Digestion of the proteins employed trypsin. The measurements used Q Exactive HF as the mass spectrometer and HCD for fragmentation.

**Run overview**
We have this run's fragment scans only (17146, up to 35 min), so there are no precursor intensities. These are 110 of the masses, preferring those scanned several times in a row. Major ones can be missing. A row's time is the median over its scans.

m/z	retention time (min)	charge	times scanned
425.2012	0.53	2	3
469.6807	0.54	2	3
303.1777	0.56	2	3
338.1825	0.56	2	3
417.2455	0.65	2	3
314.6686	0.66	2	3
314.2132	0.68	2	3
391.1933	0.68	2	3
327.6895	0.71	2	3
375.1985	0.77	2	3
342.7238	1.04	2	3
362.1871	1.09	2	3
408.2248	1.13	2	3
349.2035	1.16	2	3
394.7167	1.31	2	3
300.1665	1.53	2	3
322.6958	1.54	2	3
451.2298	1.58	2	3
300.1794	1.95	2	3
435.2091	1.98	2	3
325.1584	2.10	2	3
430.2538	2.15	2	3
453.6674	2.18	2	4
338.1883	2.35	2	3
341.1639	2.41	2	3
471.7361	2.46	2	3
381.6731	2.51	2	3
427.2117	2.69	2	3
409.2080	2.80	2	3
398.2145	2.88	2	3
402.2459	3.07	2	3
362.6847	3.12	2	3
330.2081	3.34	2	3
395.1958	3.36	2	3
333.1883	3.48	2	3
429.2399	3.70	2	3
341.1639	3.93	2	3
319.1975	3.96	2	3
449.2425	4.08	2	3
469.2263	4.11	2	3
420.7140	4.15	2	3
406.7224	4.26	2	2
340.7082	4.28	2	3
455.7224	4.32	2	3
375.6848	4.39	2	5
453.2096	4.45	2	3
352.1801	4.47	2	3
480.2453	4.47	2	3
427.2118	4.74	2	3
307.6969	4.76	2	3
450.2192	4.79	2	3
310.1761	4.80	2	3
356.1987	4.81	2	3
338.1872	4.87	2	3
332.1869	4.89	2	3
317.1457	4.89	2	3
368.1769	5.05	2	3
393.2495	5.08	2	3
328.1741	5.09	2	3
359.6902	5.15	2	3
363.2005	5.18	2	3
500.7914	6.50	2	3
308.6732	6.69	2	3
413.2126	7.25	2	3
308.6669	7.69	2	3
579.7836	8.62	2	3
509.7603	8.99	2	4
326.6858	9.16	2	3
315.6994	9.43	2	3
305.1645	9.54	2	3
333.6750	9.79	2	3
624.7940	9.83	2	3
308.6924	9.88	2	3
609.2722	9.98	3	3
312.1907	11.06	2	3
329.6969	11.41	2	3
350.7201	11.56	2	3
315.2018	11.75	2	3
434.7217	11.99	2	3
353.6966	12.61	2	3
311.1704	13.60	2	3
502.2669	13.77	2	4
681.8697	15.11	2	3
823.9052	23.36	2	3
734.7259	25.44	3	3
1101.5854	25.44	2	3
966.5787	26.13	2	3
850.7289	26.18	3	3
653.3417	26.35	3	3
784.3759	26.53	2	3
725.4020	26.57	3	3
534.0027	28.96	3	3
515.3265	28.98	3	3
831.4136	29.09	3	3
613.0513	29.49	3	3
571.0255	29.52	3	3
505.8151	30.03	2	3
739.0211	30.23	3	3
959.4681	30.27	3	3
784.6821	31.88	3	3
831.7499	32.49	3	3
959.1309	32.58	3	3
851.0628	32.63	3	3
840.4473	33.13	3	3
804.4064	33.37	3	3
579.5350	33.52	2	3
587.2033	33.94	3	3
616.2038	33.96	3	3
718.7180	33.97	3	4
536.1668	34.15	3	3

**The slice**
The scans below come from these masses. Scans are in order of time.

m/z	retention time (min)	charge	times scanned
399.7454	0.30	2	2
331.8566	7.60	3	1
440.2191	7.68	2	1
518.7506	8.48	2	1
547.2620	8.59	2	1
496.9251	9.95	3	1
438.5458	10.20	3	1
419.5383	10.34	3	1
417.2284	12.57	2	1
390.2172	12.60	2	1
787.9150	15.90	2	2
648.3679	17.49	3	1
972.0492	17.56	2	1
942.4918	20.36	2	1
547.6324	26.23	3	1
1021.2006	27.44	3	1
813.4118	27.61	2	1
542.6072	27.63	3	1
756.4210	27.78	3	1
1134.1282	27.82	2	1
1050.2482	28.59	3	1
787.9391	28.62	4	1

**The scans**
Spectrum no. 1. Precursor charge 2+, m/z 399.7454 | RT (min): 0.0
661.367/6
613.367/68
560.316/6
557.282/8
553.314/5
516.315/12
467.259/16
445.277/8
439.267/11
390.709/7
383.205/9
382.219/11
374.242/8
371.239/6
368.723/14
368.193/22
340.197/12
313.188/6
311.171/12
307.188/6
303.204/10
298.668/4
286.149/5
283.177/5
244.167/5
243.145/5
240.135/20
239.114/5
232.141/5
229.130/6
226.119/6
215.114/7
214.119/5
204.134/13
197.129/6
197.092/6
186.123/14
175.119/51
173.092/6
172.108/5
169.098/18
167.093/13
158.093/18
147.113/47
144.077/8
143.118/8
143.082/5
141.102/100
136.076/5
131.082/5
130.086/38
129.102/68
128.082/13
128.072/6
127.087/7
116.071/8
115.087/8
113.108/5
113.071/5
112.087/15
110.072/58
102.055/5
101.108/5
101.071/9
Ion assignments: 147.113 is y1; 303.204 is y3; 374.242 is y4; 445.277 is y5; 516.315 is y6; 613.367 is y7; 307.188 is y7^2; 186.123 is b1; 283.177 is b2; 553.314 is b6; 129.102 is y1-H2O; 130.086 is y1-NH3; 240.135 is b5-NH3^2; 214.119 is internal AAA; 311.171 is internal PAAA; 368.193 is internal PAAAG; 467.259 is internal PAAAGV; 101.108 is Imm-K
Hits:
1) [Carbamidomethyl]-KPAAAGVK (0.80)
2) K[Carbamidomethyl]PAAAGVK (0.10)
Positional isomers that this scan does not fully resolve.

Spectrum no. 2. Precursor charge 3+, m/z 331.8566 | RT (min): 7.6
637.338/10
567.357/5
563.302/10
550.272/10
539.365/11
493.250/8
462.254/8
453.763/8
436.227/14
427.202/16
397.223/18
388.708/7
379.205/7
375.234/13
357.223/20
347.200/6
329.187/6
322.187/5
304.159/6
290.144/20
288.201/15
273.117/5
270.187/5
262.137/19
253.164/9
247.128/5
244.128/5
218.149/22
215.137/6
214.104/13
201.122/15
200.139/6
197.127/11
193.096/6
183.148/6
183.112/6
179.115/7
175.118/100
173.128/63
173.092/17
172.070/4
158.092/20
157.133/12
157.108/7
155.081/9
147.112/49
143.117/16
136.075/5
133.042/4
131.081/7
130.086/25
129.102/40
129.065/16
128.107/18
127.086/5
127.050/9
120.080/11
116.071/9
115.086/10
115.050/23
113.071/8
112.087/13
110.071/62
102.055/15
Ion assignments: 175.118 is y1; 290.144 is y2; 427.202 is y3; 214.104 is y3^2; 637.338 is y5; 397.223 is y6^2; 453.763 is y7^2; 201.122 is b2; 357.223 is b3; 179.115 is b3^2; 567.357 is b5; 157.108 is y1-H2O; 158.092 is y1-NH3; 273.117 is y2-NH3; 388.708 is y6-NH3^2; 183.112 is b2-H2O; 173.128 is a2; 539.365 is a5; 110.071 is Imm-H; 112.087 is Imm-R-NH3
Hits:
1) SIRPLHDR (0.99)

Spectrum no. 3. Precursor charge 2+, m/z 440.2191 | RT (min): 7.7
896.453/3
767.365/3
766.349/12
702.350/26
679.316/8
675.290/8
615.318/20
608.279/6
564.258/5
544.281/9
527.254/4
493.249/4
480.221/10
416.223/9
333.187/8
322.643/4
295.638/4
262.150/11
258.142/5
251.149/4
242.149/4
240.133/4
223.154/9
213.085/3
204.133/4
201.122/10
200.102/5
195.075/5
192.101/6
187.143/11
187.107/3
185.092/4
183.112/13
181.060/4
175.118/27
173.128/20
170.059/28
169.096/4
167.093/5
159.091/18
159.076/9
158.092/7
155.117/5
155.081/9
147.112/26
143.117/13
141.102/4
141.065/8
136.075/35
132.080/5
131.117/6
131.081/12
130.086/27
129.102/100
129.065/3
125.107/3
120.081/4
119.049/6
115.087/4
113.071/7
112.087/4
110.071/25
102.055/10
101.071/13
Ion assignments: 175.118 is y1; 262.150 is y2; 333.187 is y3; 480.221 is y4; 608.279 is y5; 679.316 is y6; 766.349 is y7; 201.122 is b2; 158.092 is y1-NH3; 416.223 is y4-CH4SO; 544.281 is y5-CH4SO; 295.638 is y5-H2O^2; 615.318 is y6-CH4SO; 702.350 is y7-CH4SO; 183.112 is b2-H2O; 173.128 is a2; 101.071 is Imm-Q; 112.087 is Imm-R-NH3
Hits:
1) LSAQM[Oxidation]ASR (0.99)

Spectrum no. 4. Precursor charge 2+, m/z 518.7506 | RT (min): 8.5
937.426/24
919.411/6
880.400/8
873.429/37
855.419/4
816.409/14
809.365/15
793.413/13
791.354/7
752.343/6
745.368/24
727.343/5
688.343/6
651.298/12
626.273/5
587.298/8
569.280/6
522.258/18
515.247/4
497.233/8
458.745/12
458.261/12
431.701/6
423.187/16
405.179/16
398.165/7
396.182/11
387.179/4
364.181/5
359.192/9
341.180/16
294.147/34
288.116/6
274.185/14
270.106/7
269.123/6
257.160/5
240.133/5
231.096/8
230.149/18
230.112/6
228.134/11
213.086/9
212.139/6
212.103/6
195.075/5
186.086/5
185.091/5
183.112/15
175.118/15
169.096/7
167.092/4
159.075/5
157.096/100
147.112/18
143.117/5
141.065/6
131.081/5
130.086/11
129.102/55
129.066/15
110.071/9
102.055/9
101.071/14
Ion assignments: 147.112 is y1; 294.147 is y2; 423.187 is y3; 522.258 is y4; 651.298 is y5; 752.343 is y6; 809.365 is y7; 880.400 is y8; 937.426 is y9; 157.096 is b2; 228.134 is b3; 515.247 is b6; 130.086 is y1-NH3; 230.149 is y2-CH4SO; 359.192 is y3-CH4SO; 405.179 is y3-H2O; 458.261 is y4-CH4SO; 587.298 is y5-CH4SO; 688.343 is y6-CH4SO; 745.368 is y7-CH4SO; 791.354 is y7-H2O; 396.182 is y7-H2O^2; 816.409 is y8-CH4SO; 431.701 is y8-H2O^2; 873.429 is y9-CH4SO; 919.411 is y9-H2O; 497.233 is b6-H2O; 129.102 is a2; 101.071 is internal GA-CO; 129.066 is internal GA; 131.081 is internal GT-CO; 141.065 is internal GT-H2O; 159.075 is internal GT; 186.086 is internal GAG; 212.103 is internal AGT-H2O; 213.086 is internal TE-H2O; 230.112 is internal AGT; 231.096 is internal TE; 270.106 is internal GTE-H2O; 288.116 is internal GTE; 102.055 is Imm-E
Hits:
1) VGAGTEVEM[Oxidation]K (0.99)

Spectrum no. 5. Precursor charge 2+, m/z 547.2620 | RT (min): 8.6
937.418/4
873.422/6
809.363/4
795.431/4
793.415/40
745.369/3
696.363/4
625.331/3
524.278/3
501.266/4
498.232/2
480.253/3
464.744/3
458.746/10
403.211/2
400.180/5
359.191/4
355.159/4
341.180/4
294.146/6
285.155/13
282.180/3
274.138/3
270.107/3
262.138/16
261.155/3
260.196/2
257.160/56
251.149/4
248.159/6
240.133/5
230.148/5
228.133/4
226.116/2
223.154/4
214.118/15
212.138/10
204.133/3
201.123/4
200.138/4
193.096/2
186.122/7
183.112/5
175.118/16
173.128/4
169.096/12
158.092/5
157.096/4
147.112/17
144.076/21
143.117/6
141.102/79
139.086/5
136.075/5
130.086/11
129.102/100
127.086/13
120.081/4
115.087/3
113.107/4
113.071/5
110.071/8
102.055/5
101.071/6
Ion assignments: 147.112 is y1; 294.146 is y2; 809.363 is y7; 937.418 is y9; 157.096 is b1; 214.118 is b2; 285.155 is b3; 130.086 is y1-NH3; 230.148 is y2-CH4SO; 359.191 is y3-CH4SO; 745.369 is y7-CH4SO; 873.422 is y9-CH4SO; 129.102 is a1; 186.122 is a2; 257.160 is a3; 102.055 is Imm-E
Hits:
1) [Carbamidomethyl]-VGAGTEVEM[Oxidation]K (0.45)

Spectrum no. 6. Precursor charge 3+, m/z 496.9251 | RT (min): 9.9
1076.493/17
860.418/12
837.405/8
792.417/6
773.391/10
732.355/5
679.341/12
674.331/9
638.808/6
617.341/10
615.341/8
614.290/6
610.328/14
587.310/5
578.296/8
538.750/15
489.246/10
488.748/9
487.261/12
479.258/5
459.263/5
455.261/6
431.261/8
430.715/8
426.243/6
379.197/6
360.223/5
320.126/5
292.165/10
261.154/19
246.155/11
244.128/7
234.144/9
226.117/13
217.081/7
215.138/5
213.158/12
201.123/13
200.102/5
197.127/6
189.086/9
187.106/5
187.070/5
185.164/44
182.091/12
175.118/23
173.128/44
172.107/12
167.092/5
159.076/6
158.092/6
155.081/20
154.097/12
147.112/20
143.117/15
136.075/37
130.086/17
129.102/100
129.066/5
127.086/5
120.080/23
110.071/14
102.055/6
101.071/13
Ion assignments: none
Hits: unassigned

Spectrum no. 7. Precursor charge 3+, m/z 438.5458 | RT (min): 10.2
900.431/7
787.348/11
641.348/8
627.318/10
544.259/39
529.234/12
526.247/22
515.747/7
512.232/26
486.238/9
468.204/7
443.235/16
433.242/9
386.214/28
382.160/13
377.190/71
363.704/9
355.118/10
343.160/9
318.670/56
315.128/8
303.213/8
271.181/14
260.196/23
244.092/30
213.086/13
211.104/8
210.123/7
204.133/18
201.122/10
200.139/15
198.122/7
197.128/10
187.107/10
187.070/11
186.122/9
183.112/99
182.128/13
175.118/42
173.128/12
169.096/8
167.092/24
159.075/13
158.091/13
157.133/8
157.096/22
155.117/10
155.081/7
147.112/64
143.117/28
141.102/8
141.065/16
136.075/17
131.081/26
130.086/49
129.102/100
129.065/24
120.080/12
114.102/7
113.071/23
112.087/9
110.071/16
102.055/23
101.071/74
Ion assignments: 147.112 is y1; 204.133 is y2; 433.242 is y5; 627.318 is y6; 787.348 is y7; 900.431 is y8; 486.238 is y9^2; 157.096 is b2; 343.160 is b4; 130.086 is y1-NH3; 186.122 is y2-H2O; 187.107 is y2-NH3; 210.123 is b3-H2O; 129.102 is a2; 200.139 is a3; 244.092 is internal GAD; 315.128 is internal GADA; 110.071 is Imm-H
Hits:
1) VGADALC[Carbamidomethyl]H[Carbamidomethyl]GATGK (0.75)

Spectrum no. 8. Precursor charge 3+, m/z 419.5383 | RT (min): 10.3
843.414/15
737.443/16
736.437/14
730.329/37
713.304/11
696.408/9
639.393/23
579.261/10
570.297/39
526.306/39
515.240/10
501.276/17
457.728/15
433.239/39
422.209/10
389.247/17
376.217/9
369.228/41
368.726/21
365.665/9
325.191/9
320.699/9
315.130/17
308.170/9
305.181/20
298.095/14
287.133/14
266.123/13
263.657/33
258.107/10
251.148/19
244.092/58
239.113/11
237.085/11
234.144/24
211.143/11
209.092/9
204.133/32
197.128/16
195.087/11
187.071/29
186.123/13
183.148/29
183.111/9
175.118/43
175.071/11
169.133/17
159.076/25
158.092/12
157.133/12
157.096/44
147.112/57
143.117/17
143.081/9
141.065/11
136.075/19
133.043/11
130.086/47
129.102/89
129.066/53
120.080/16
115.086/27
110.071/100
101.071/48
Ion assignments: 147.112 is y1; 204.133 is y2; 305.181 is y3; 376.217 is y4; 433.239 is y5; 570.297 is y6; 730.329 is y7; 365.665 is y7^2; 843.414 is y8; 422.209 is y8^2; 457.728 is y9^2; 515.240 is y10^2; 157.096 is b2; 130.086 is y1-NH3; 186.123 is y2-H2O; 713.304 is y7-NH3; 129.102 is a2; 244.092 is internal GAD; 258.107 is internal ADA; 266.123 is internal HGA; 287.133 is internal GATG; 315.130 is internal GADA; 110.071 is Imm-H; 133.043 is Imm-C(cam)
Hits:
1) VGADALC[Carbamidomethyl]HGATGK (0.99)

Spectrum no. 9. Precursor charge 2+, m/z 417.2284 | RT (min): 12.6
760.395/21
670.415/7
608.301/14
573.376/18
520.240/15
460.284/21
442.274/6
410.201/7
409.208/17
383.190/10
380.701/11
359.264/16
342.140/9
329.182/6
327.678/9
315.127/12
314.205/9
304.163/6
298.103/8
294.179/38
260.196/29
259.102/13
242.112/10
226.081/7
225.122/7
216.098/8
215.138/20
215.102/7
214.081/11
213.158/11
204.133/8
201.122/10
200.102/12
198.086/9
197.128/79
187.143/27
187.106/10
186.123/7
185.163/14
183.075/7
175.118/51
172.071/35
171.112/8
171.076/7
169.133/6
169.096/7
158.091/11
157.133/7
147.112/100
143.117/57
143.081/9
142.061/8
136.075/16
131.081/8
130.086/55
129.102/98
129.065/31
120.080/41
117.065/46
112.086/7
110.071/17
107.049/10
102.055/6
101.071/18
Ion assignments: none
Hits: no confident match

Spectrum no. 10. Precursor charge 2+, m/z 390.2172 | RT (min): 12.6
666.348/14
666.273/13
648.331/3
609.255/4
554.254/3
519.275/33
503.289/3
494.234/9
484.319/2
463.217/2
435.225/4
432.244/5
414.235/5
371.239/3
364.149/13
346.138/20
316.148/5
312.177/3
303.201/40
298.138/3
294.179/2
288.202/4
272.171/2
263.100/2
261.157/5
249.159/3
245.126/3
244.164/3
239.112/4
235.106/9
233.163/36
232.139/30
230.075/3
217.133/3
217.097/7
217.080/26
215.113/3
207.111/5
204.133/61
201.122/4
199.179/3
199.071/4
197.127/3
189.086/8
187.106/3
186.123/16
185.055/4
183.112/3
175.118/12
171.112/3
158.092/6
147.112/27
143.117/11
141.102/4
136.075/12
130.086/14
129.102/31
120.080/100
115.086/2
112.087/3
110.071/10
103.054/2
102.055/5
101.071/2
Ion assignments: 147.112 is y1; 204.133 is y2; 303.201 is y3; 432.244 is y4; 519.275 is y5; 666.348 is y6; 261.157 is b2; 129.102 is y1-H2O; 130.086 is y1-NH3; 186.123 is y2-H2O; 187.106 is y2-NH3; 414.235 is y4-H2O; 648.331 is y6-H2O; 233.163 is a2; 189.086 is internal SE-CO; 199.071 is internal SE-H2O; 207.111 is internal FS-CO; 217.080 is internal SE; 217.097 is internal FS-H2O; 235.106 is internal FS; 298.138 is internal SEV-H2O; 316.148 is internal SEV; 346.138 is internal FSE-H2O; 364.149 is internal FSE; 463.217 is internal FSEV; 102.055 is Imm-E; 120.080 is Imm-F
Hits:
1) IFSEVGK (0.99)

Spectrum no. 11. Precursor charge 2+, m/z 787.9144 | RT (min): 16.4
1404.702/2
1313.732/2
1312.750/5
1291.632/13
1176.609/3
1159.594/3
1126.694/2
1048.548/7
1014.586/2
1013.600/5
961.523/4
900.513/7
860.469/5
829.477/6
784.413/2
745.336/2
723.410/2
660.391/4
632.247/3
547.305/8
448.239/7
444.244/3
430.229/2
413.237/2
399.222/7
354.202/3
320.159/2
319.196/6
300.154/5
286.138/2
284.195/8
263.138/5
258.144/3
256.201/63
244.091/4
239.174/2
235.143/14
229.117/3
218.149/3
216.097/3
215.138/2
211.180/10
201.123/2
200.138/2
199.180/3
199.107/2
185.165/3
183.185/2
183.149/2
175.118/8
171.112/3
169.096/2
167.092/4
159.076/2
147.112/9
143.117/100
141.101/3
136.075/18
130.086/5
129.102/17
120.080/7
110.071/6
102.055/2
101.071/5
Ion assignments: 147.112 is y1; 218.149 is y2; 319.196 is y3; 448.239 is y4; 547.305 is y5; 660.391 is y6; 860.469 is y8; 961.523 is y9; 1048.548 is y10; 1176.609 is y11; 1291.632 is y12; 171.112 is b1; 284.195 is b2; 399.222 is b3; 129.102 is y1-H2O; 130.086 is y1-NH3; 200.138 is y2-H2O; 201.123 is y2-NH3; 430.229 is y4-H2O; 143.117 is a1; 256.201 is a2; 216.097 is internal QS; 229.117 is internal ID; 244.091 is internal DQ; 413.237 is internal AEIV; 101.071 is Imm-Q; 102.055 is Imm-E
Hits:
1) [Carbamidomethyl]-LIDQSTAEIVETAK (0.90)

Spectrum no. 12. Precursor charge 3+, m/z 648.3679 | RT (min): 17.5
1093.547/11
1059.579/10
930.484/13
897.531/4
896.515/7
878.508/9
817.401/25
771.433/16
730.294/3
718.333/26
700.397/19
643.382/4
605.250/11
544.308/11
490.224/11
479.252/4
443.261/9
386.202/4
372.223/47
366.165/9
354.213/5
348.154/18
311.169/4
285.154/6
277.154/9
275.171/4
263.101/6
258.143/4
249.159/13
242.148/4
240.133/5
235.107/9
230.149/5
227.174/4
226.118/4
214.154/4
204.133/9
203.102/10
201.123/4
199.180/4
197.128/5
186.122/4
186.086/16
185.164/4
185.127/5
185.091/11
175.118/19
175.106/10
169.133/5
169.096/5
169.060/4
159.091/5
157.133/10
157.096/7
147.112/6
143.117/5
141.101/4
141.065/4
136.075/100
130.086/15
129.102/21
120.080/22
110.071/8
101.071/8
Ion assignments: 147.112 is y1; 204.133 is y2; 275.171 is y3; 372.223 is y4; 443.261 is y5; 544.308 is y6; 700.397 is y8; 771.433 is y9; 186.086 is b2; 285.154 is b3; 386.202 is b4; 896.515 is b9; 1059.579 is b10; 129.102 is y1-H2O; 130.086 is y1-NH3; 186.122 is y2-H2O; 258.143 is y3-NH3; 354.213 is y4-H2O; 169.060 is b2-NH3; 878.508 is b9-H2O; 141.101 is internal AP-CO; 157.096 is internal GV; 157.133 is internal IA-CO; 169.096 is internal AP; 169.133 is internal PV-CO; 185.127 is internal IA; 197.128 is internal PV; 201.123 is internal VT; 226.118 is internal PAG; 230.149 is internal TK; 240.133 is internal APA; 242.148 is internal IAG; 249.159 is internal YI-CO; 277.154 is internal YI; 136.075 is Imm-Y
Hits:
1) ANVTKPVVSYIAGVTAPAGK (0.99)

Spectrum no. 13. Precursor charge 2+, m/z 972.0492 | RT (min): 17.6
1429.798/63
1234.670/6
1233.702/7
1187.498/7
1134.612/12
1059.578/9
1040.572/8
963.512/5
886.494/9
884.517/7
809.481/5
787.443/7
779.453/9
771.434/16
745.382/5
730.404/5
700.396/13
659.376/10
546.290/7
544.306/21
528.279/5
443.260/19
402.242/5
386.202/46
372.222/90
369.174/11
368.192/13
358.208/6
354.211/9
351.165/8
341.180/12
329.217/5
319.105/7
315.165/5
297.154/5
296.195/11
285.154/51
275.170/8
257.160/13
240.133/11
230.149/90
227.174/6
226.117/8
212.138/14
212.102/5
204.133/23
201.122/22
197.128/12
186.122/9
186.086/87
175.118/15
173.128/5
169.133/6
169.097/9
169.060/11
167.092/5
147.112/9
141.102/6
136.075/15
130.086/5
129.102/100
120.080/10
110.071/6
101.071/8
Same neutral mass as scan 12, at another charge and at about the same time. Shared peaks include scan 12's y1, y2, y3, y4, y5, y6, y8 and y9.
Ion assignments: 147.112 is y1; 204.133 is y2; 275.170 is y3; 372.222 is y4; 443.260 is y5; 544.306 is y6; 700.396 is y8; 771.434 is y9; 884.517 is y10; 1134.612 is y12; 1429.798 is y15; 779.453 is y16^2; 186.086 is b2; 285.154 is b3; 386.202 is b4; 809.481 is b8; 1059.578 is b10; 129.102 is y1-H2O; 130.086 is y1-NH3; 186.122 is y2-H2O; 354.211 is y4-H2O; 169.060 is b2-NH3; 368.192 is b4-H2O; 369.174 is b4-NH3; 257.160 is a3; 358.208 is a4; 141.102 is internal AP-CO; 169.097 is internal AP; 169.133 is internal PV-CO; 173.128 is internal VT-CO; 197.128 is internal PV; 201.122 is internal VT; 212.138 is internal TK-H2O; 226.117 is internal PAG; 230.149 is internal TK; 240.133 is internal APA; 296.195 is internal PVV; 297.154 is internal APAG; 315.165 is internal NVT; 329.217 is internal VTK; 341.180 is internal TAPA; 546.290 is internal PVVSY; 659.376 is internal PVVSYI; 136.075 is Imm-Y
Hits:
1) ANVTKPVVSYIAGVTAPAGK (0.99)

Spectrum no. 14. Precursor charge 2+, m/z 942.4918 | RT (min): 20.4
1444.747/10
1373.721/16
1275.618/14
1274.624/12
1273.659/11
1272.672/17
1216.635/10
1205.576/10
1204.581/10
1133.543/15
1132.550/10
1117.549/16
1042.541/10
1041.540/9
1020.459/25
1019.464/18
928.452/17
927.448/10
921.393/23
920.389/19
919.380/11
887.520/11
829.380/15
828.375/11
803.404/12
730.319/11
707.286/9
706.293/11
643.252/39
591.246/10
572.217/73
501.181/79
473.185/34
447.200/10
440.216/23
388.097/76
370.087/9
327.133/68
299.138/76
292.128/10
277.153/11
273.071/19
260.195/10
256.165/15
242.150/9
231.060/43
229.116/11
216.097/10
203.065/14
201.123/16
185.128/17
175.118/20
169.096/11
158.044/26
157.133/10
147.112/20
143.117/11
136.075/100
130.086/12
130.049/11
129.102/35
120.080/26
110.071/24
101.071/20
Ion assignments: 147.112 is y1; 260.195 is y2; 887.520 is y8; 1272.672 is y13; 1373.721 is y14; 1444.747 is y15; 327.133 is b2; 440.216 is b3; 129.102 is y1-H2O; 130.086 is y1-NH3; 299.138 is a2; 216.097 is internal TGG; 101.071 is Imm-Q; 136.075 is Imm-Y
Hits:
1) YYLATGGGDVSQAEVLLK (0.90)

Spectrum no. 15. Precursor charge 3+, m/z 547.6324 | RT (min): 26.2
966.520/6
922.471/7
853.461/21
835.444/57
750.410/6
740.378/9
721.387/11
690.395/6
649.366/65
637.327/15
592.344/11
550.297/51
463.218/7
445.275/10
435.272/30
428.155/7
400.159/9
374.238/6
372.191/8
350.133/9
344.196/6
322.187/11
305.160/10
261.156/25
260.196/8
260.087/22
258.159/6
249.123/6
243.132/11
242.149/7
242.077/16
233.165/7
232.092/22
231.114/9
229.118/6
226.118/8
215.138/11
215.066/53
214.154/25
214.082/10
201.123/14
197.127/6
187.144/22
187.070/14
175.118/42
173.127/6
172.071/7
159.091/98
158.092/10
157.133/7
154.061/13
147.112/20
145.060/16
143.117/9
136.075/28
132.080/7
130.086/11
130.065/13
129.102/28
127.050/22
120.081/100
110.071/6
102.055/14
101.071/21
Ion assignments: 147.112 is y1; 260.196 is y2; 187.144 is y3^2; 690.395 is y6; 966.520 is y8; 201.123 is b2; 463.218 is b4; 129.102 is y1-H2O; 130.086 is y1-NH3; 173.127 is a2; 102.055 is Imm-E; 120.081 is Imm-F
Hits:
1) ISDFLVFETESIIK (0.90)

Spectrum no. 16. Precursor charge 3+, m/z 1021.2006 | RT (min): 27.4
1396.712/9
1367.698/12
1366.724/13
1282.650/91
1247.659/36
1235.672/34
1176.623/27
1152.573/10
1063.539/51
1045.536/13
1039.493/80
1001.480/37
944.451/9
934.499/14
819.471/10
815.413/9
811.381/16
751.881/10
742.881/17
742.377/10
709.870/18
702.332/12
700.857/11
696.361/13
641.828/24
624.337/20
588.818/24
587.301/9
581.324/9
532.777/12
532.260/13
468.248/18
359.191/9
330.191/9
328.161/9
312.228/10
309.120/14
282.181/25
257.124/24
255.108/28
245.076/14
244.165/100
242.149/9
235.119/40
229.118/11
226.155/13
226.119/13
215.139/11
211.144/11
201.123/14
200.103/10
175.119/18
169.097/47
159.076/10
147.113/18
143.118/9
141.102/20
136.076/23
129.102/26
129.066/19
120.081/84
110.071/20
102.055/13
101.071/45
Ion assignments: 147.113 is y1; 244.165 is y2; 359.191 is y3; 587.301 is y5; 702.332 is y6; 815.413 is y7; 944.451 is y8; 1001.480 is y9; 1282.650 is y12; 641.828 is y12^2; 235.119 is b2; 819.471 is b8; 934.499 is b9; 1063.539 is b10; 1176.623 is b11; 588.818 is b11^2; 1247.659 is b12; 624.337 is b12^2; 709.870 is b14^2; 129.102 is y1-H2O; 226.155 is y2-H2O; 330.191 is b3-H2O; 1045.536 is b10-H2O; 700.857 is b14-H2O^2; 751.881 is b15-NH3^2; 141.102 is internal PA-CO; 159.076 is internal GT; 169.097 is internal PA; 201.123 is internal IS; 211.144 is internal PL; 229.118 is internal LD; 242.149 is internal AIG; 245.076 is internal DE; 282.181 is internal PLA; 468.248 is internal PAIGE; 581.324 is internal PAIGEI; 102.055 is Imm-E; 110.071 is Imm-H; 120.081 is Imm-F
Hits:
1) HPLAISSLDELANGTFLPAIGEIDDLDPK (0.90)

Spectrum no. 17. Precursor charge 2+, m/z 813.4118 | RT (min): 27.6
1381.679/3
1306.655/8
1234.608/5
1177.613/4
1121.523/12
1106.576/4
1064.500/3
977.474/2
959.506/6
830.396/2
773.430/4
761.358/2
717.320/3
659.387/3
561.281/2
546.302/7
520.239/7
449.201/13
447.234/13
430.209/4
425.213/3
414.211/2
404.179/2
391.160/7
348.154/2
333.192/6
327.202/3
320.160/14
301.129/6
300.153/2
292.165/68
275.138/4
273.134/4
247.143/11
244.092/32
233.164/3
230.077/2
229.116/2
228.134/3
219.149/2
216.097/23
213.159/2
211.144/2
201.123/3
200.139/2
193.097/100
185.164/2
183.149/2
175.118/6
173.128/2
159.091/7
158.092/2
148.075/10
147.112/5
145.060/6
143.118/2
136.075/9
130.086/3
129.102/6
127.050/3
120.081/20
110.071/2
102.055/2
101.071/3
Ion assignments: 147.112 is y1; 333.192 is y2; 447.234 is y3; 546.302 is y4; 659.387 is y5; 773.430 is y6; 959.506 is y7; 1106.576 is y8; 1177.613 is y9; 1306.655 is y10; 320.160 is b2; 449.201 is b3; 520.239 is b4; 129.102 is y1-H2O; 130.086 is y1-NH3; 430.209 is y3-NH3; 193.097 is a1; 292.165 is a2; 185.164 is internal LV-CO; 200.139 is internal NL-CO; 201.123 is internal VE-CO; 213.159 is internal LV; 228.134 is internal NL; 229.116 is internal VE; 273.134 is internal WN-CO; 300.153 is internal VEA; 301.129 is internal WN; 327.202 is internal NLV; 348.154 is internal EAF; 414.211 is internal WNL; 561.281 is internal FWNL; 102.055 is Imm-E; 120.081 is Imm-F; 136.075 is Imm-Y; 159.091 is Imm-W
Hits:
1) [Carbamidomethyl]-YVEAFWNLVNWK (0.40)

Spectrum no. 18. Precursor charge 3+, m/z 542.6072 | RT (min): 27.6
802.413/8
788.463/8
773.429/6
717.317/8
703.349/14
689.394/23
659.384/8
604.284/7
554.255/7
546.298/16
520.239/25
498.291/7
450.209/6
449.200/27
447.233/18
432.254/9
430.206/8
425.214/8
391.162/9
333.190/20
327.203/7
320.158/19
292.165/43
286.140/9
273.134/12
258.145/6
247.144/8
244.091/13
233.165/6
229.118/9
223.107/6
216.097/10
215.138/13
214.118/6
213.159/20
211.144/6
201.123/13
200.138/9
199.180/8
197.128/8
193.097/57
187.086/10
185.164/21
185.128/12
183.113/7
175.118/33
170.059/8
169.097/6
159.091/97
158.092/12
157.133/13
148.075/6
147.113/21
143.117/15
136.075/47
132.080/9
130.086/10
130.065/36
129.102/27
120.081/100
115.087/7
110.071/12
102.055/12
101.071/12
Ion assignments: 147.113 is y1; 333.190 is y2; 447.233 is y3; 546.298 is y4; 659.384 is y5; 773.429 is y6; 320.158 is b2; 449.200 is b3; 520.239 is b4; 129.102 is y1-H2O; 130.086 is y1-NH3; 430.206 is y3-NH3; 193.097 is a1; 292.165 is a2; 185.164 is internal LV-CO; 201.123 is internal VE-CO; 213.159 is internal LV; 214.118 is internal VN; 229.118 is internal VE; 327.203 is internal NLV; 102.055 is Imm-E; 120.081 is Imm-F; 136.075 is Imm-Y; 159.091 is Imm-W
Hits:
1) [Carbamidomethyl]-YVEAFWNLVNWK (0.75)

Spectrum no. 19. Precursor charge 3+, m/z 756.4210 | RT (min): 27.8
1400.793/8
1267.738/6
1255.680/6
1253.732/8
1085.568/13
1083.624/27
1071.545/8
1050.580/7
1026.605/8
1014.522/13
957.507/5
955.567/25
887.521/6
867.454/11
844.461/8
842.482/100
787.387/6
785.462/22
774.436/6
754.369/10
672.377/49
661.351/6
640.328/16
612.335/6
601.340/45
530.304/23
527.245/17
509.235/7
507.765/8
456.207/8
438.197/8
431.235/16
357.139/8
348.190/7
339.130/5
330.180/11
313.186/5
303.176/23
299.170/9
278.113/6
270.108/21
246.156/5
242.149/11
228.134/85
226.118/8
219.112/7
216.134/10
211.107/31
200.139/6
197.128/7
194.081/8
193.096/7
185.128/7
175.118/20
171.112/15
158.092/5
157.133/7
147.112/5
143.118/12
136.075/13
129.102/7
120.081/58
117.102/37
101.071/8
Ion assignments: 175.118 is y1; 246.156 is y2; 303.176 is y3; 431.235 is y4; 530.304 is y5; 601.340 is y6; 672.377 is y7; 785.462 is y8; 842.482 is y9; 955.567 is y10; 1026.605 is y11; 1083.624 is y12; 1253.732 is y14; 1400.793 is y15; 228.134 is b2; 754.369 is b8; 867.454 is b9; 1014.522 is b10; 1071.545 is b11; 158.092 is y1-NH3; 211.107 is b2-NH3; 200.139 is a2; 143.118 is internal VA-CO; 157.133 is internal AI-CO; 171.112 is internal VA; 185.128 is internal AI; 226.118 is internal QP; 242.149 is internal LGA; 270.108 is internal PGD; 299.170 is internal AVQ; 313.186 is internal GLAA; 357.139 is internal PGDS; 456.207 is internal PGDSV; 527.245 is internal PGDSVA; 101.071 is Imm-Q; 120.081 is Imm-F
Hits:
1) VQPGDSVAIFGLGAIGLAAVQGAR (0.99)

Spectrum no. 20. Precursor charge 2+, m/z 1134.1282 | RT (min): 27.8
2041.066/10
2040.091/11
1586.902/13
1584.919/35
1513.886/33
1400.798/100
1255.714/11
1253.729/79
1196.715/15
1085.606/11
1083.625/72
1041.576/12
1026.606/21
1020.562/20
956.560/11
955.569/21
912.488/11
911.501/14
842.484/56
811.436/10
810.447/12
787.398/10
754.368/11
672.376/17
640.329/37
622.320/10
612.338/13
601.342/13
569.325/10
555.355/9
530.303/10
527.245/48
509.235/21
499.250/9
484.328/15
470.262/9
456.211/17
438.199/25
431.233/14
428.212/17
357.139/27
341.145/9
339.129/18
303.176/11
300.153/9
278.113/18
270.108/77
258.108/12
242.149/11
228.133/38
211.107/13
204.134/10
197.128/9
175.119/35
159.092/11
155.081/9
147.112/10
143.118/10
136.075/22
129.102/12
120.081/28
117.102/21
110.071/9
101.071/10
The same neutral mass as scan 19, at another charge and at about the same time. Shared peaks include scan 19's y6, y7, y9, y10, y11, y12, y14 and y15.
Ion assignments: 175.119 is y1; 303.176 is y3; 431.233 is y4; 530.303 is y5; 601.342 is y6; 672.376 is y7; 842.484 is y9; 955.569 is y10; 1026.606 is y11; 1083.625 is y12; 1196.715 is y13; 1253.729 is y14; 1400.798 is y15; 1513.886 is y16; 1584.919 is y17; 1020.562 is y22^2; 228.133 is b2; 754.368 is b8; 211.107 is b2-NH3; 155.081 is internal PG; 242.149 is internal LGA; 270.108 is internal PGD; 357.139 is internal PGDS; 456.211 is internal PGDSV; 527.245 is internal PGDSVA; 101.071 is Imm-Q; 120.081 is Imm-F
Hits:
1) VQPGDSVAIFGLGAIGLAAVQGAR (0.99)

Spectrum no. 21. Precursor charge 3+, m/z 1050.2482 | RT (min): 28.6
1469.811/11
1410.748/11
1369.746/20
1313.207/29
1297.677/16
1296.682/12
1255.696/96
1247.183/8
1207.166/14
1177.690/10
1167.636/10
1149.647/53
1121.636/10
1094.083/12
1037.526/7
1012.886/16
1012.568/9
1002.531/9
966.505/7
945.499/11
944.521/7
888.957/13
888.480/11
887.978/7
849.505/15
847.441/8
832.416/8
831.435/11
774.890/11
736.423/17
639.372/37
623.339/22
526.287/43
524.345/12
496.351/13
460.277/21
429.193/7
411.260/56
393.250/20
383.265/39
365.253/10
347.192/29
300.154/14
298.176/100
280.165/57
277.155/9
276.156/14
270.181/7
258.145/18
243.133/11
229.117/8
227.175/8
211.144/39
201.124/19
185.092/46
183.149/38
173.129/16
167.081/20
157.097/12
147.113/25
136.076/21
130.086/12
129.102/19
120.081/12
Ion assignments: 147.113 is y1; 276.156 is y2; 347.192 is y3; 460.277 is y4; 623.339 is y5; 849.505 is y7; 1177.690 is y11; 1149.647 is y22^2; 1255.696 is y24^2; 1313.207 is y25^2; 1369.746 is y26^2; 1469.811 is y28^2; 211.144 is b2; 298.176 is b3; 411.260 is b4; 524.345 is b5; 639.372 is b6; 736.423 is b7; 1094.083 is b22^2; 1207.166 is b24^2; 129.102 is y1-H2O; 130.086 is y1-NH3; 258.145 is y2-H2O; 1247.183 is y24-NH3^2; 280.165 is b3-H2O; 393.250 is b4-H2O; 183.149 is a2; 270.181 is a3; 383.265 is a4; 496.351 is a5; 157.097 is internal PS-CO; 167.081 is internal PS-H2O; 173.129 is internal SI-CO; 185.092 is internal PS; 201.124 is internal SI; 227.175 is internal II; 229.117 is internal ID; 277.155 is internal LY; 526.287 is internal PSIID; 120.081 is Imm-F; 136.076 is Imm-Y
Hits:
1) IPSIIDPDGPGGRPLPLFESGAILLYLAEK (0.99)

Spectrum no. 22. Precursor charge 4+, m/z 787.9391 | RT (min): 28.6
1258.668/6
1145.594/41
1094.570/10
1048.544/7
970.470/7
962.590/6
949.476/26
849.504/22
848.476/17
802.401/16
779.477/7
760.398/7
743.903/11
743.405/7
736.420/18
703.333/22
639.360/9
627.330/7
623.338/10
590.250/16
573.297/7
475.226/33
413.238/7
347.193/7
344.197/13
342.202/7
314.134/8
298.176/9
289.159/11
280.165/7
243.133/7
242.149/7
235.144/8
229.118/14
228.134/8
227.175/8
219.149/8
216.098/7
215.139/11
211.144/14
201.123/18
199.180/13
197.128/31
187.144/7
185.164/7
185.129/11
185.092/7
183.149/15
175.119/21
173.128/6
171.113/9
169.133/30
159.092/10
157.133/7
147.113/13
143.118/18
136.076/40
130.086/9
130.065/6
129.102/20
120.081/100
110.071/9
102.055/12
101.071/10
Same neutral mass as scan 21, in a different charge state and at about the same time. The peaks in common include scan 21's b2, b3, b7, y1, y3, y5 and y7.
Ion assignments: 147.113 is y1; 347.193 is y3; 623.338 is y5; 849.504 is y7; 962.590 is y8; 211.144 is b2; 298.176 is b3; 736.420 is b7; 743.405 is b15^2; 848.476 is b17^2; 129.102 is y1-H2O; 130.086 is y1-NH3; 280.165 is b3-H2O; 183.149 is a2; 216.098 is internal SGA; 242.149 is internal GAI; 342.202 is internal IID; 102.055 is Imm-E; 120.081 is Imm-F; 136.076 is Imm-Y; 743.903 is b15^2 13C
Hits:
1) IPSIIDPDGPGGRPLPLFESGAILLYLAEK (0.90)

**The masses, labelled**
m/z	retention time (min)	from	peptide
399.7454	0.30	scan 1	[Carbamidomethyl]-KPAAAGVK (site uncertain)
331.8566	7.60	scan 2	SIRPLHDR
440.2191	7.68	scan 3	LSAQM[Oxidation]ASR
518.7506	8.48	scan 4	VGAGTEVEM[Oxidation]K
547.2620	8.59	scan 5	[Carbamidomethyl]-VGAGTEVEM[Oxidation]K (only a guess)
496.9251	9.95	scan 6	not assigned
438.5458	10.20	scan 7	VGADALC[Carbamidomethyl]H[Carbamidomethyl]GATGK (uncertain)
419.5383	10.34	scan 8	VGADALC[Carbamidomethyl]HGATGK
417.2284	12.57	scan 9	not assigned
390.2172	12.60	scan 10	IFSEVGK
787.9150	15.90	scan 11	[Carbamidomethyl]-LIDQSTAEIVETAK
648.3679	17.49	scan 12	ANVTKPVVSYIAGVTAPAGK
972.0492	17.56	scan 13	ANVTKPVVSYIAGVTAPAGK
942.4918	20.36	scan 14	YYLATGGGDVSQAEVLLK
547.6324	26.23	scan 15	ISDFLVFETESIIK
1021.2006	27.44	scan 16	HPLAISSLDELANGTFLPAIGEIDDLDPK
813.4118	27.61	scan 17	[Carbamidomethyl]-YVEAFWNLVNWK (only a guess)
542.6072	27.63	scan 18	[Carbamidomethyl]-YVEAFWNLVNWK (uncertain)
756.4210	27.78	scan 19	VQPGDSVAIFGLGAIGLAAVQGAR
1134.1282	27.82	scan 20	VQPGDSVAIFGLGAIGLAAVQGAR
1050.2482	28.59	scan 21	IPSIIDPDGPGGRPLPLFESGAILLYLAEK
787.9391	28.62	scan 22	IPSIIDPDGPGGRPLPLFESGAILLYLAEK